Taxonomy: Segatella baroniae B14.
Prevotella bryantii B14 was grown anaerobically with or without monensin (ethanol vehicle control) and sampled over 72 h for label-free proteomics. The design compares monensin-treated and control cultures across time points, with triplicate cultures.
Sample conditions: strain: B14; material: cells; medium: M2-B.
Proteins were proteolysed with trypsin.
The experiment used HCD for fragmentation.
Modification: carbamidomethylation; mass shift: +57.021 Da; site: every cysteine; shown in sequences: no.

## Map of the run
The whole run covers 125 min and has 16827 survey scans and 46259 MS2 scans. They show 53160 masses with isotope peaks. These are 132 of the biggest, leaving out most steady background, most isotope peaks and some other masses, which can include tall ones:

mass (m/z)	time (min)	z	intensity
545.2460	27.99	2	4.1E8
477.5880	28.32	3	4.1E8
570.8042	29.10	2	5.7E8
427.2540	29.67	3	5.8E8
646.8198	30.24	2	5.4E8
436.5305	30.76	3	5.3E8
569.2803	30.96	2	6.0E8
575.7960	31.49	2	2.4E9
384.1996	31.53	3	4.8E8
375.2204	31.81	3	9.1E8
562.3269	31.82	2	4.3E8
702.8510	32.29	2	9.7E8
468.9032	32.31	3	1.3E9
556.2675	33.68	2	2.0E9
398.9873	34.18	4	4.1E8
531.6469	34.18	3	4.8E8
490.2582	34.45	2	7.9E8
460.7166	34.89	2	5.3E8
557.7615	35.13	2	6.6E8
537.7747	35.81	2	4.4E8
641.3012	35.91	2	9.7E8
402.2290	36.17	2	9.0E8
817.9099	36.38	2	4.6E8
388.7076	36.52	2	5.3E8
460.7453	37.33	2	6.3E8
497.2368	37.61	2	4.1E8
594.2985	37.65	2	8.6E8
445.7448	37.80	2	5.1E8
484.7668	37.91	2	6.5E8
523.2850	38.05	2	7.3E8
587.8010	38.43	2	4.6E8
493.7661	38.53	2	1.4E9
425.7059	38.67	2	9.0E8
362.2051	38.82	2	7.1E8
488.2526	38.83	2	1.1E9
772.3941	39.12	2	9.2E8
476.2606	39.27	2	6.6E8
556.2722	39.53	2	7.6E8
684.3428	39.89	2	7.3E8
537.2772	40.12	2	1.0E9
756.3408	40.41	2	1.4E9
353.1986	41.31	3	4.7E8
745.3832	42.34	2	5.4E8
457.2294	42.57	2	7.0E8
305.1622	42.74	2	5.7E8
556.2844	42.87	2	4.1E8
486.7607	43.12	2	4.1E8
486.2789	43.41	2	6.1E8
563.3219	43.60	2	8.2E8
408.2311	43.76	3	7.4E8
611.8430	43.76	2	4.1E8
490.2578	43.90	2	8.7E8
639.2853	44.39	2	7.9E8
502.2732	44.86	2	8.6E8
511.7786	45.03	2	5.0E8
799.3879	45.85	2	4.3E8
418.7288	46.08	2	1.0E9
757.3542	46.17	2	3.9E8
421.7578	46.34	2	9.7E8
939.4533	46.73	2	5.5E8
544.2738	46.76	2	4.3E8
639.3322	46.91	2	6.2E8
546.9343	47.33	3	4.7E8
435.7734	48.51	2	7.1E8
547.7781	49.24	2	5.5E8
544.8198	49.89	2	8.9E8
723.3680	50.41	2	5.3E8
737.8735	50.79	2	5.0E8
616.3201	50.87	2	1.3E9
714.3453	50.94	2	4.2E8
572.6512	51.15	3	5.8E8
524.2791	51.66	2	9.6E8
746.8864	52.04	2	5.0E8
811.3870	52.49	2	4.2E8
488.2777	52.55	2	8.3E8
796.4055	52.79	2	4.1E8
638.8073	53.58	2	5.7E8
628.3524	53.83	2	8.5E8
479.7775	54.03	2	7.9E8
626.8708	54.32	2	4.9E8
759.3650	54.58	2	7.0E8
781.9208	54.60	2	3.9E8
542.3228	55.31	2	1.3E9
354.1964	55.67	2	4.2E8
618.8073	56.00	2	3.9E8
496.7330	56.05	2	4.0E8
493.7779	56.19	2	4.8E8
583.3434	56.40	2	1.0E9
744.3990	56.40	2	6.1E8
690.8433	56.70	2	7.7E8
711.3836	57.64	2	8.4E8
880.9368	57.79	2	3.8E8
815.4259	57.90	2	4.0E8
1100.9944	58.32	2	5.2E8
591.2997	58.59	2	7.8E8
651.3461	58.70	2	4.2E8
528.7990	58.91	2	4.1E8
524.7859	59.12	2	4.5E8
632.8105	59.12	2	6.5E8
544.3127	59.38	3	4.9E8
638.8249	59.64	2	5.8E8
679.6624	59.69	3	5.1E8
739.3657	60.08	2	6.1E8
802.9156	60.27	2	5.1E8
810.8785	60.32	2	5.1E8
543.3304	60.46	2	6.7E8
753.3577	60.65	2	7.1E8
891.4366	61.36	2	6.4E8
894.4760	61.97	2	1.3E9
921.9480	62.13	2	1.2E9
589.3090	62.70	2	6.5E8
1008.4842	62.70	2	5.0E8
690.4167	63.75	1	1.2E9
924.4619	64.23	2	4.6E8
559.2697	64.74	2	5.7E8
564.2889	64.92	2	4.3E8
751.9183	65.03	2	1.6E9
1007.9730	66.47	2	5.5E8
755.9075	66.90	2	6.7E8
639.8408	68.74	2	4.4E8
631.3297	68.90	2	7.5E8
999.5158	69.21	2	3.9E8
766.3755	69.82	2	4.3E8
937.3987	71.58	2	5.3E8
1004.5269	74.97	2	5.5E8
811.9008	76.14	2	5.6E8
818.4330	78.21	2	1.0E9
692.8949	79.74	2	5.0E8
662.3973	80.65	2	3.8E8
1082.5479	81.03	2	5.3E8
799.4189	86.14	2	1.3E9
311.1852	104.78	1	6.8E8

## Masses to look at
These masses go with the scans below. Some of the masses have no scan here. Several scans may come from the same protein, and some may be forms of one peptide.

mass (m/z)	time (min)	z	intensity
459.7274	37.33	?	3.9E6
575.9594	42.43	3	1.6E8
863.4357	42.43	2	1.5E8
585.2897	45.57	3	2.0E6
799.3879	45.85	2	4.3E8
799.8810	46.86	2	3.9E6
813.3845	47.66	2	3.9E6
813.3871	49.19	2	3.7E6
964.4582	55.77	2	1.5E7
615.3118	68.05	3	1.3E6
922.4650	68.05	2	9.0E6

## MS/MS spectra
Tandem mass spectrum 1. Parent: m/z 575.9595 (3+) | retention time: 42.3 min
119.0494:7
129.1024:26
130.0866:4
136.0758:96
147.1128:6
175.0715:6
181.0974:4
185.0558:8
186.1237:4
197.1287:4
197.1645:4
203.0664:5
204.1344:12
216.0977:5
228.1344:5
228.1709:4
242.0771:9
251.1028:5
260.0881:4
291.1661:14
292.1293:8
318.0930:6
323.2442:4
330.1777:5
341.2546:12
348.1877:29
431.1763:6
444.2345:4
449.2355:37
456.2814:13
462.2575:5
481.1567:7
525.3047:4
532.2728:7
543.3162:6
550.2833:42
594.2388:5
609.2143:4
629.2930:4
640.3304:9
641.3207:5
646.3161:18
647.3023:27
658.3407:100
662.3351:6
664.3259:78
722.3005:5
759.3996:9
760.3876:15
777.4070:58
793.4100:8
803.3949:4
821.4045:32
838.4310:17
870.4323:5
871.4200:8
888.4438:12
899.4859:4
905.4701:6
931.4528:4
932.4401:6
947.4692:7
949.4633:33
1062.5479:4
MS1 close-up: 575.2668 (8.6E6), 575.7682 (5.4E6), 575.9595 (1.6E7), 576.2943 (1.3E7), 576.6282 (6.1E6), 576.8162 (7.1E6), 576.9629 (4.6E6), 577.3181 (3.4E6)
Proposed sequence: KVIDSDYQLNTTGSGK (confidence 99%)
Peak annotations: 129.1024 y1-18 | 130.0866 y1-17 | 136.0758 immonium Y | 147.1128 y1 | 186.1237 y2-18 | 204.1344 y2 | 216.0977 internal-NT | 228.1344 internal-LN | 228.1709 b2 | 291.1661 y3 | 292.1293 internal-YQ | 318.0930 internal-DSD | 323.2442 b3-18 | 330.1777 y4-18 | 341.2546 b3 | 348.1877 y4 | 431.1763 internal-IDSD | 444.2345 y9-18(2+) | 449.2355 y5 | 456.2814 b4 | 481.1567 internal-DSDY | 525.3047 b5-18 | 532.2728 y6-18 | 543.3162 b5 | 550.2833 y6 | 640.3304 b6-18 | 641.3207 b6-17 | 646.3161 y7-18 | 647.3023 y7-17 | 658.3407 b6 | 664.3259 y7 | 759.3996 y8-18 | 760.3876 y8-17 | 777.4070 y8 | 793.4100 a7 | 803.3949 b7-18 | 821.4045 b7 | 888.4438 y9-17 | 905.4701 y9 | 931.4528 b8-18 | 932.4401 b8-17 | 949.4633 b8 | 1062.5479 b9
Likely interfering peptide: DSGLDAESIDK, 2+, precursor 575.27. Ions: 203.0664 b2 | 260.0881 b3 | 462.2575 y4 | 662.3351 y6 | 947.4692 y9

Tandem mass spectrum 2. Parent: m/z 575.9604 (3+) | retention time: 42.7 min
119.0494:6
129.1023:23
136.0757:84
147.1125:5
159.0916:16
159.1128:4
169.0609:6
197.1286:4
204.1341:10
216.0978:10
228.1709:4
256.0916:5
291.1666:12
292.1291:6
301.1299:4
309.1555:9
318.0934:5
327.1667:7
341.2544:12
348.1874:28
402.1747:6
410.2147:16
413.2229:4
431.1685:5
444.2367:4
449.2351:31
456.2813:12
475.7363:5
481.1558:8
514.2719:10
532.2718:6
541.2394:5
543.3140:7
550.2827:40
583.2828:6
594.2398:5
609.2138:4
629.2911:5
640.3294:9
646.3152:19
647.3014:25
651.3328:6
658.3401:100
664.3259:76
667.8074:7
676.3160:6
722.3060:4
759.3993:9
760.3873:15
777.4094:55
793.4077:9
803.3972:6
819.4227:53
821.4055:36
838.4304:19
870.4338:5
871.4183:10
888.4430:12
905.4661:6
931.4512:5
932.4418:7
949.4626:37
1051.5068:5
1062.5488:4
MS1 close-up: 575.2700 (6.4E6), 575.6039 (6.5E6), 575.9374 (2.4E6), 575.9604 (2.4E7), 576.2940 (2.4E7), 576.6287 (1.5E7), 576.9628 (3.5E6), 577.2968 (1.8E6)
The same precursor as scan 1 and at about the same time. The peaks in common include scan 1's y2, y3, y4, y5, y6, y7, y8 and y9.
Proposed sequence: KVIDSDYQLNTTGSGK (confidence 99%)
Peak annotations: 129.1023 y1-18 | 136.0757 immonium Y | 147.1125 y1 | 204.1341 y2 | 216.0978 internal-NT | 228.1709 b2 | 291.1666 y3 | 292.1291 internal-YQ | 318.0934 internal-DSD | 341.2544 b3 | 348.1874 y4 | 444.2367 y9-18(2+) | 449.2351 y5 | 456.2813 b4 | 481.1558 internal-DSDY | 532.2718 y6-18 | 543.3140 b5 | 550.2827 y6 | 583.2828 y11-18(2+) | 640.3294 b6-18 | 646.3152 y7-18 | 647.3014 y7-17 | 658.3401 b6 | 664.3259 y7 | 759.3993 y8-18 | 760.3873 y8-17 | 777.4094 y8 | 793.4077 a7 | 803.3972 b7-18 | 821.4055 b7 | 888.4430 y9-17 | 905.4661 y9 | 931.4512 b8-18 | 932.4418 b8-17 | 949.4626 b8 | 1051.5068 y10-17 | 1062.5488 b9

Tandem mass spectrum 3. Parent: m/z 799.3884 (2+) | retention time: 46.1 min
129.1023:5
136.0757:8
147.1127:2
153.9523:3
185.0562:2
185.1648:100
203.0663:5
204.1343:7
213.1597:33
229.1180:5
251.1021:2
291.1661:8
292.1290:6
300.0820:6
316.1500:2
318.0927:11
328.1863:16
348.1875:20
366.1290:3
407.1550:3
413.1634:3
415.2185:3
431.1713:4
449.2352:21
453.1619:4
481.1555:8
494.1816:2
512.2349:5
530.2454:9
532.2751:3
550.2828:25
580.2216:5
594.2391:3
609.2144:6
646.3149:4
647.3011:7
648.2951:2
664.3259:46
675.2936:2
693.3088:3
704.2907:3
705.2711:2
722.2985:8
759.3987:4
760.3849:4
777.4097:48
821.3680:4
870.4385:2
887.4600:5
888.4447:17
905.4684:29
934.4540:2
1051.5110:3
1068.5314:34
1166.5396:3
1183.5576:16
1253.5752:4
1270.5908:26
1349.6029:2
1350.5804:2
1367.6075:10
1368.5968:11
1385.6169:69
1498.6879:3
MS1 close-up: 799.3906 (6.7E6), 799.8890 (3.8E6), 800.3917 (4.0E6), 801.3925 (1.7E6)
Relative to scan 1, this peptide measures about 128.09 Da lighter. The peaks in common include that scan's y2, y3, y4, y5, y6, y7, y8 and y9. Moved by the same mass: that scan's b3 to 213.1597 (b2 here), b4 to 328.1863 (b3 here), b5 to 415.2185 (b4 here), b6 to 530.2454 (b5 here), b7 to 693.3088 (b6 here).
Proposed sequence: VIDSDYQLNTTGSGK (confidence 99%)
Peak annotations: 129.1023 y1-18 | 136.0757 immonium Y | 147.1127 y1 | 185.0562 internal-DS-18 | 185.1648 a2 | 203.0663 internal-DS | 204.1343 y2 | 213.1597 b2 | 229.1180 internal-ID | 291.1661 y3 | 292.1290 internal-YQ | 300.0820 internal-DSD-18 | 316.1500 internal-IDS | 318.0927 internal-DSD | 328.1863 b3 | 348.1875 y4 | 366.1290 internal-SDY | 407.1550 internal-DYQ | 415.2185 b4 | 449.2352 y5 | 481.1555 internal-DSDY | 512.2349 b5-18 | 530.2454 b5 | 532.2751 y6-18 | 550.2828 y6 | 646.3149 y7-18 | 647.3011 y7-17 | 664.3259 y7 | 675.2936 b6-18 | 693.3088 b6 | 759.3987 y8-18 | 760.3849 y8-17 | 777.4097 y8 | 821.3680 b7 | 887.4600 y9-18 | 888.4447 y9-17 | 905.4684 y9 | 934.4540 b8 | 1051.5110 y10-17 | 1068.5314 y10 | 1166.5396 y11-17 | 1183.5576 y11 | 1253.5752 y12-17 | 1270.5908 y12 | 1367.6075 y13-18 | 1368.5968 y13-17 | 1385.6169 y13 | 1498.6879 y14

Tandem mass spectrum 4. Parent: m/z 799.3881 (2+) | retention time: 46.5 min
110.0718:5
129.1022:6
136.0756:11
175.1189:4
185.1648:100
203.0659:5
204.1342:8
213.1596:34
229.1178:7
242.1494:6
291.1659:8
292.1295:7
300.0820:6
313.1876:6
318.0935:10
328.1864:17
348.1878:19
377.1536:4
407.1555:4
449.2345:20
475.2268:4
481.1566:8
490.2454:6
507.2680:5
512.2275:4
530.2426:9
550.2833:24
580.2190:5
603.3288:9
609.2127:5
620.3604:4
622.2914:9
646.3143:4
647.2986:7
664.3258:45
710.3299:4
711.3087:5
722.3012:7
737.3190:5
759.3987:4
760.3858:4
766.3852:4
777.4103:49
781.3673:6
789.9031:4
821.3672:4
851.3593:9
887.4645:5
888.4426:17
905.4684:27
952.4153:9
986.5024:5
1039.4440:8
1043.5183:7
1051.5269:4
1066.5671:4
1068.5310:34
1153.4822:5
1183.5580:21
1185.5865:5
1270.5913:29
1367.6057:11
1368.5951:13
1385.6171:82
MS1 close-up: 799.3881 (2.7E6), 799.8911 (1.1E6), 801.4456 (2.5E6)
The same precursor as scan 3 and at about the same time. The peaks in common include scan 3's y6, y7, y8, y9, y10, y11, y12 and y13.
Proposed sequence: VIDSDYQLNTTGSGK (confidence 99%)
Peak annotations: 129.1022 y1-18 | 136.0756 immonium Y | 185.1648 a2 | 203.0659 internal-DS | 204.1342 y2 | 213.1596 b2 | 229.1178 internal-ID | 242.1494 internal-QL | 291.1659 y3 | 292.1295 internal-YQ | 300.0820 internal-DSD-18 | 318.0935 internal-DSD | 328.1864 b3 | 348.1878 y4 | 407.1555 internal-DYQ | 449.2345 y5 | 481.1566 internal-DSDY | 530.2426 b5 | 550.2833 y6 | 646.3143 y7-18 | 647.2986 y7-17 | 664.3258 y7 | 759.3987 y8-18 | 760.3858 y8-17 | 777.4103 y8 | 821.3672 b7 | 887.4645 y9-18 | 888.4426 y9-17 | 905.4684 y9 | 1068.5310 y10 | 1183.5580 y11 | 1270.5913 y12 | 1367.6057 y13-18 | 1368.5951 y13-17 | 1385.6171 y13

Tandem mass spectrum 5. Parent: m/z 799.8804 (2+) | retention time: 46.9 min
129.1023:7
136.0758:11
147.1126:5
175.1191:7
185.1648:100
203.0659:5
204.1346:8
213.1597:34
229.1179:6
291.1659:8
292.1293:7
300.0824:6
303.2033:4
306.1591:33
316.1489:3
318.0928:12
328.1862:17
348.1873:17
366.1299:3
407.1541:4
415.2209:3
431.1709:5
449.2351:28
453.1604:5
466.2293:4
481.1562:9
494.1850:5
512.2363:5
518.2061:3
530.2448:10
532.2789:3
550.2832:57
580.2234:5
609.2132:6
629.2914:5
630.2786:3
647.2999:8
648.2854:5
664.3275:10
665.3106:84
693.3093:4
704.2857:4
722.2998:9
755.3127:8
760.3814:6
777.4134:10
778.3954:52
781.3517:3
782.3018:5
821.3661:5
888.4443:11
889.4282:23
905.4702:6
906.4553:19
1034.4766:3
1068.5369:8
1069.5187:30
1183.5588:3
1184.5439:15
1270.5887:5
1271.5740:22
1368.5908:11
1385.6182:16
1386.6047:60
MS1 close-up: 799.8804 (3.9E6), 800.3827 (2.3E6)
Relative to scan 3, the neutral mass is about 0.98 Da heavier. The peaks in common include that scan's b6, b7, y1, y2, y3, y4, y5 and y6. Shifted by that mass: that scan's y7 to 665.3106, y8 to 778.3954, y9 to 906.4553, y10 to 1069.5187, y11 to 1184.5439.
Proposed sequence: VIDSDYQLN[Deamidated]TTGSGK (confidence 99%)
Peak annotations: 129.1023 y1-18 | 136.0758 immonium Y | 147.1126 y1 | 185.1648 a2 | 203.0659 internal-DS | 204.1346 y2 | 213.1597 b2 | 229.1179 internal-ID | 291.1659 y3 | 292.1293 internal-YQ | 300.0824 internal-DSD-18 | 316.1489 internal-IDS | 318.0928 internal-DSD | 328.1862 b3 | 348.1873 y4 | 366.1299 internal-SDY | 407.1541 internal-DYQ | 415.2209 b4 | 449.2351 y5 | 481.1562 internal-DSDY | 494.1850 internal-SDYQ | 512.2363 b5-18 | 530.2448 b5 | 550.2832 y6 | 647.2999 y7-18 | 648.2854 y7-17 | 665.3106 y7 | 693.3093 b6 | 760.3814 y8-18 | 778.3954 y8 | 821.3661 b7 | 888.4443 y9-18 | 889.4282 y9-17 | 906.4553 y9 | 1069.5187 y10 | 1184.5439 y11 | 1271.5740 y12 | 1368.5908 y13-18 | 1386.6047 y13

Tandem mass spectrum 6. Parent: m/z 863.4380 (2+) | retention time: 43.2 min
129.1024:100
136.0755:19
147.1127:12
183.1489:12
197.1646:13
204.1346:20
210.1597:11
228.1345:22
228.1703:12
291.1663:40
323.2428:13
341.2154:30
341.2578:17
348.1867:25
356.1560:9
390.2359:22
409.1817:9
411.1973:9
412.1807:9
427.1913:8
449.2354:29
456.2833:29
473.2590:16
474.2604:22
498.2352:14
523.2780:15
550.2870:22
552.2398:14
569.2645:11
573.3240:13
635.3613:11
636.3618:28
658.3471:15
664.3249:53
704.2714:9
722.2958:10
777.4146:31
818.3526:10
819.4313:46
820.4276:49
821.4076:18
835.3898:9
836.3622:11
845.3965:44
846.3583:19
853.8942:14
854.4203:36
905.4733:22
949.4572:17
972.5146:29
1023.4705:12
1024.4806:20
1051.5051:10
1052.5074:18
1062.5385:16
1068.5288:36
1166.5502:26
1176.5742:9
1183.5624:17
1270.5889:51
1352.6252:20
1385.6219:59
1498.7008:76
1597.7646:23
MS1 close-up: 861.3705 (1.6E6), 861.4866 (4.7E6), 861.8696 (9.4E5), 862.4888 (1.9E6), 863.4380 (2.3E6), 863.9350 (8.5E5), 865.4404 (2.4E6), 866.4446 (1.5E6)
Same neutral mass as scan 2, at another charge and at about the same time. Shared peaks include scan 2's y2, y3, y4, y5, y6, y7, y8 and y9.
Proposed sequence: KVIDSDYQLNTTGSGK (confidence 99%)
Peak annotations: 129.1024 y1-18 | 136.0755 immonium Y | 147.1127 y1 | 204.1346 y2 | 210.1597 b2-18 | 228.1345 internal-LN | 228.1703 b2 | 291.1663 y3 | 323.2428 b3-18 | 341.2578 b3 | 348.1867 y4 | 449.2354 y5 | 456.2833 b4 | 550.2870 y6 | 658.3471 b6 | 664.3249 y7 | 777.4146 y8 | 821.4076 b7 | 854.4203 p-18(2+) | 905.4733 y9 | 949.4572 b8 | 1051.5051 y10-17 | 1062.5385 b9 | 1068.5288 y10 | 1166.5502 y11-17 | 1176.5742 b10 | 1183.5624 y11 | 1270.5889 y12 | 1385.6219 y13 | 1498.7008 y14 | 1597.7646 y15

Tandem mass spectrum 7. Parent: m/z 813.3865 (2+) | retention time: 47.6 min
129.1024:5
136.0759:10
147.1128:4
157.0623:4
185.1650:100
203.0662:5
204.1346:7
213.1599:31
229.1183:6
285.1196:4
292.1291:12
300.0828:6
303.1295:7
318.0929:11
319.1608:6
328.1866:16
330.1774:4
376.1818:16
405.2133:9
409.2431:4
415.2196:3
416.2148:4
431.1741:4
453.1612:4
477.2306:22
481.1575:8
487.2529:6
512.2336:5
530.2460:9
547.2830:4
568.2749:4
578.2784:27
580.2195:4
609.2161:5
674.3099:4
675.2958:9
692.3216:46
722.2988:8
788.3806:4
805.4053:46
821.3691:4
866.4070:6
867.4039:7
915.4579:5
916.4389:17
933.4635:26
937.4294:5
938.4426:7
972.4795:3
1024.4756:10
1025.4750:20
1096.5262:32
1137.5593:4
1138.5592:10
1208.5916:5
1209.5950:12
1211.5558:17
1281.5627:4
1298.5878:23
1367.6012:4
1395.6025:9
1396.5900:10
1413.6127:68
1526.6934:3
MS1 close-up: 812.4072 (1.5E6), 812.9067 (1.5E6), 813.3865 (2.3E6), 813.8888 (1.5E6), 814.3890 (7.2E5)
Relative to scan 3, the neutral mass is about 28.00 Da heavier. Recurring here: scan 3's b2, b3, b4, b5, b7, y1 and y2. Shifted by that mass: scan 3's y3 to 319.1608, y4 to 376.1818, y5 to 477.2306, y6 to 578.2784, y7 to 692.3216.
Proposed sequence: VIDSDYQLNTTGS[Formyl]GK (confidence 90%)
Peak annotations: 129.1024 y1-18 | 136.0759 immonium Y | 147.1128 y1 | 185.1650 a2 | 203.0662 internal-DS | 204.1346 y2 | 213.1599 b2 | 229.1183 internal-ID | 292.1291 internal-YQ | 300.0828 internal-DSD-18 | 318.0929 internal-DSD | 319.1608 y3 | 328.1866 b3 | 376.1818 y4 | 405.2133 internal-YQL | 415.2196 b4 | 431.1741 internal-IDSD | 477.2306 y5 | 481.1575 internal-DSDY | 512.2336 b5-18 | 530.2460 b5 | 578.2784 y6 | 674.3099 y7-18 | 675.2958 b6-18 | 692.3216 y7 | 788.3806 y8-17 | 805.4053 y8 | 821.3691 b7 | 915.4579 y9-18 | 916.4389 b8-18 | 933.4635 y9 | 1096.5262 y10 | 1211.5558 y11 | 1281.5627 y12-17 | 1298.5878 y12 | 1395.6025 y13-18 | 1396.5900 y13-17 | 1413.6127 y13 | 1526.6934 y14

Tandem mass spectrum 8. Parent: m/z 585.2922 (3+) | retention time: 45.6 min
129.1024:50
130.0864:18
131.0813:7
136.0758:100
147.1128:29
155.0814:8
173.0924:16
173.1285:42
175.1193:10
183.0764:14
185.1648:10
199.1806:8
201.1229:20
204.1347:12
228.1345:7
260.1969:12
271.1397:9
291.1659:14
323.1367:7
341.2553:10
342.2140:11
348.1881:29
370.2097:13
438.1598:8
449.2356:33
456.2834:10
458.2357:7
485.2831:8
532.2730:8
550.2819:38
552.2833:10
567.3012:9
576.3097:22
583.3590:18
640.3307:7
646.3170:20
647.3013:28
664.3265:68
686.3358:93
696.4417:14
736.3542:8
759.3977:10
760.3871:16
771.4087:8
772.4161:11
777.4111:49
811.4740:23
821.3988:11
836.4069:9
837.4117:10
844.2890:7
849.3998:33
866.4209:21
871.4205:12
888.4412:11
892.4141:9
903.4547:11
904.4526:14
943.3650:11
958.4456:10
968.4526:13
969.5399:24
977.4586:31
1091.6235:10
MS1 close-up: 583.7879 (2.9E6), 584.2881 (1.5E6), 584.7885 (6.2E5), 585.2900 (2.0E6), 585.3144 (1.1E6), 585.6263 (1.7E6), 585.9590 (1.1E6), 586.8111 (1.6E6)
Compared with scan 6, the neutral mass is about 27.99 Da heavier. Recurring here: that scan's y1, y2, y3, y4, y5, y6, y7 and y8. Shifted by that mass: that scan's b6 to 686.3358, b7 to 849.3998, b8 to 977.4586.
Proposed sequence: KVIDS[Formyl]DYQLNTTGSGK (confidence 85%); something else (confidence 15%)
Peak annotations: 129.1024 y1-18 | 130.0864 y1-17 | 136.0758 immonium Y | 147.1128 y1 | 204.1347 y2 | 228.1345 internal-LN | 291.1659 y3 | 341.2553 b3 | 348.1881 y4 | 449.2356 y5 | 456.2834 b4 | 532.2730 y6-18 | 550.2819 y6 | 646.3170 y7-18 | 647.3013 y7-17 | 664.3265 y7 | 686.3358 b6 | 759.3977 y8-18 | 760.3871 y8-17 | 777.4111 y8 | 849.3998 b7 | 888.4412 y9-17 | 977.4586 b8

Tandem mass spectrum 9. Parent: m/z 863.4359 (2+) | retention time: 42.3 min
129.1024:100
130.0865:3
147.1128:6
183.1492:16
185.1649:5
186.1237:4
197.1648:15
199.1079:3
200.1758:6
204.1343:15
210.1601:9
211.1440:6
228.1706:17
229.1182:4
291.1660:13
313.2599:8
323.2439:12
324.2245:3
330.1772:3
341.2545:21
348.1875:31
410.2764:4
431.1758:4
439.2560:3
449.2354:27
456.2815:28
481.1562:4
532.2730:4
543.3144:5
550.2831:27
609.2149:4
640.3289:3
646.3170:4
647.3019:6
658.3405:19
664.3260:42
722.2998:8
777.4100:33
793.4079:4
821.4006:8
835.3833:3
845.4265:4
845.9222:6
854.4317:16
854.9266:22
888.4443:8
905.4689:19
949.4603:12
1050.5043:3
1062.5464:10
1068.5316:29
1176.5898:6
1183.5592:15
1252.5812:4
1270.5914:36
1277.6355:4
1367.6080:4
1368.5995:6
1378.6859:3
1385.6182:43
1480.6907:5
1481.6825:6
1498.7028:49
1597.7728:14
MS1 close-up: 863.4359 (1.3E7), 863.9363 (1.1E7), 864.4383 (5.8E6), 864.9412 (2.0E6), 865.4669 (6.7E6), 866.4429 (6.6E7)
The same neutral mass as scan 1, at another charge and at about the same time. Shared peaks include scan 1's y2, y3, y4, y5, y6, y7, y8 and y9.
Proposed sequence: KVIDSDYQLNTTGSGK (confidence 99%)
Peak annotations: 129.1024 y1-18 | 130.0865 y1-17 | 147.1128 y1 | 186.1237 y2-18 | 200.1758 a2 | 204.1343 y2 | 210.1601 b2-18 | 211.1440 b2-17 | 228.1706 b2 | 229.1182 internal-ID | 291.1660 y3 | 313.2599 a3 | 323.2439 b3-18 | 324.2245 b3-17 | 330.1772 y4-18 | 341.2545 b3 | 348.1875 y4 | 431.1758 internal-IDSD | 439.2560 b4-17 | 449.2354 y5 | 456.2815 b4 | 481.1562 internal-DSDY | 532.2730 y6-18 | 543.3144 b5 | 550.2831 y6 | 640.3289 b6-18 | 646.3170 y7-18 | 647.3019 y7-17 | 658.3405 b6 | 664.3260 y7 | 777.4100 y8 | 793.4079 a7 | 821.4006 b7 | 854.4317 p-18(2+) | 854.9266 p-17(2+) | 888.4443 y9-17 | 905.4689 y9 | 949.4603 b8 | 1062.5464 b9 | 1068.5316 y10 | 1176.5898 b10 | 1183.5592 y11 | 1252.5812 y12-18 | 1270.5914 y12 | 1277.6355 b11 | 1367.6080 y13-18 | 1368.5995 y13-17 | 1378.6859 b12 | 1385.6182 y13 | 1480.6907 y14-18 | 1481.6825 y14-17 | 1498.7028 y14 | 1597.7728 y15

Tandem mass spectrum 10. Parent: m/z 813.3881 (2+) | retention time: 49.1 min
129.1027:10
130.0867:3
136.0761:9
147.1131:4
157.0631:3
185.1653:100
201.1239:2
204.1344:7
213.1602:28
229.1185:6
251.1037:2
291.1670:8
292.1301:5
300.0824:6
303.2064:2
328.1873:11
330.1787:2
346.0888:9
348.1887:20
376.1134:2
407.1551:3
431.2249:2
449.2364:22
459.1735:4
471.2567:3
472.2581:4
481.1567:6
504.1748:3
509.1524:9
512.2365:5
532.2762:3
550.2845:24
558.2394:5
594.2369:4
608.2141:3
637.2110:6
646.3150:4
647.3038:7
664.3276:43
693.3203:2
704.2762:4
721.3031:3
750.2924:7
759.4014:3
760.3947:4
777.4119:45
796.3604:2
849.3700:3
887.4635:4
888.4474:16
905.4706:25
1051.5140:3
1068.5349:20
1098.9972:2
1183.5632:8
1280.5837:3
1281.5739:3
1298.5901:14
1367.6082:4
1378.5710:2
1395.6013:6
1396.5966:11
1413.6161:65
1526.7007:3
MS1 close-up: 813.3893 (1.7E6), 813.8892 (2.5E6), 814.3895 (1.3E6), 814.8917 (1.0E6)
Same precursor as scan 7. A modification may sit on another residue here, which would move the fragments between the two sites. The peaks in common include that scan's b2, b3, y1, y2, y12, y13 and y14.
Proposed sequence: VIDS[Formyl]DYQLNTTGSGK (confidence 90%)
Peak annotations: 129.1027 y1-18 | 130.0867 y1-17 | 136.0761 immonium Y | 147.1131 y1 | 185.1653 a2 | 201.1239 internal-ID-28 | 204.1344 y2 | 213.1602 b2 | 229.1185 internal-ID | 291.1670 y3 | 292.1301 internal-YQ | 328.1873 b3 | 330.1787 y4-18 | 346.0888 internal-DS[Formyl]D | 348.1887 y4 | 407.1551 internal-DYQ | 431.2249 y5-18 | 449.2364 y5 | 459.1735 internal-IDS[Formyl]D | 509.1524 internal-DS[Formyl]DY | 532.2762 y6-18 | 550.2845 y6 | 558.2394 b5 | 646.3150 y7-18 | 647.3038 y7-17 | 664.3276 y7 | 721.3031 b6 | 759.4014 y8-18 | 777.4119 y8 | 849.3700 b7 | 887.4635 y9-18 | 888.4474 y9-17 | 905.4706 y9 | 1051.5140 y10-17 | 1068.5349 y10 | 1183.5632 y11 | 1280.5837 y12-18 | 1281.5739 y12-17 | 1298.5901 y12 | 1395.6013 y13-18 | 1396.5966 y13-17 | 1413.6161 y13 | 1526.7007 y14

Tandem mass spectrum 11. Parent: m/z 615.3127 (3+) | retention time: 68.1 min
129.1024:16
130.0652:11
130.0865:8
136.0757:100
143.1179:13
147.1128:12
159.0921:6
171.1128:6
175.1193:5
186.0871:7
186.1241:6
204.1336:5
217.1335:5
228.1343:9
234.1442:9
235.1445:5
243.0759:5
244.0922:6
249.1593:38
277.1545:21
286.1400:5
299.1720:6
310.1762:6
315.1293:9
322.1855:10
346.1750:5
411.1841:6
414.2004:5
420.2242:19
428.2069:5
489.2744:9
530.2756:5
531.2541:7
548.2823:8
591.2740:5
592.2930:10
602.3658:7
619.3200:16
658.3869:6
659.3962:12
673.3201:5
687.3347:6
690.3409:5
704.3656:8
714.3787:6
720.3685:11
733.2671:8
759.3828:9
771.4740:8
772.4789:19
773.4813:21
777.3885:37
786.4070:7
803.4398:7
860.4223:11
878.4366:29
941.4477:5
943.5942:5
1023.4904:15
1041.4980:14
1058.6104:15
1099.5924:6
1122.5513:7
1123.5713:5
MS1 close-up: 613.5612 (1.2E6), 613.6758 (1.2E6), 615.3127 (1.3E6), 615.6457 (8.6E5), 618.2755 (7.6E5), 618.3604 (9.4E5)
Proposed sequence: LYLNAEVYTGTAQWSK (confidence 99%)
Peak annotations: 129.1024 y1-18 | 130.0865 y1-17 | 136.0757 immonium Y | 147.1128 y1 | 159.0921 immonium W | 186.0871 internal-NA | 228.1343 internal-LN | 234.1442 y2 | 249.1593 a2 | 277.1545 b2 | 299.1720 internal-LNA | 315.1293 internal-NAE | 414.2004 internal-NAEV | 420.2242 y3 | 530.2756 y4-18 | 531.2541 y4-17 | 548.2823 y4 | 619.3200 y5 | 687.3347 b6-17 | 704.3656 b6 | 720.3685 y6 | 759.3828 y7-18 | 777.3885 y7 | 786.4070 b7-17 | 860.4223 y8-18 | 878.4366 y8 | 1023.4904 y9-18 | 1041.4980 y9 | 1122.5513 y10-18

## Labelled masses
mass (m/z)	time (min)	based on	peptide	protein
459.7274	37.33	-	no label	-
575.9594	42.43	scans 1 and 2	KVIDSDYQLNTTGSGK	Outer membrane protein (D8DXY2)
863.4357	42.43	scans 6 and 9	KVIDSDYQLNTTGSGK	Outer membrane protein (D8DXY2)
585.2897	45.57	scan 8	KVIDS[Formyl]DYQLNTTGSGK	Outer membrane protein (D8DXY2)
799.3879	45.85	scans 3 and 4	VIDSDYQLNTTGSGK	Outer membrane protein (D8DXY2)
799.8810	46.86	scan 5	VIDSDYQLN[Deamidated]TTGSGK	Outer membrane protein (D8DXY2)
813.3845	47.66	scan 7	VIDSDYQLNTTGS[Formyl]GK	Outer membrane protein (D8DXY2)
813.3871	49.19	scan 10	VIDS[Formyl]DYQLNTTGSGK	Outer membrane protein (D8DXY2)
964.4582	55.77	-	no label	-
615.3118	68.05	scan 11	LYLNAEVYTGTAQWSK	Outer membrane protein (D8DXY2)
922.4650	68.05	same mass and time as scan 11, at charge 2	LYLNAEVYTGTAQWSK	Outer membrane protein (D8DXY2)

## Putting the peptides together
- Scans 1, 2, 3, 4, 5, 6, 7, 8, 9, 10 and 11: 3 peptides of Outer membrane protein (PBR_0331, D8DXY2, Segatella baroniae). These scans cover residues 226-241 and 248-263 of its 537 residues.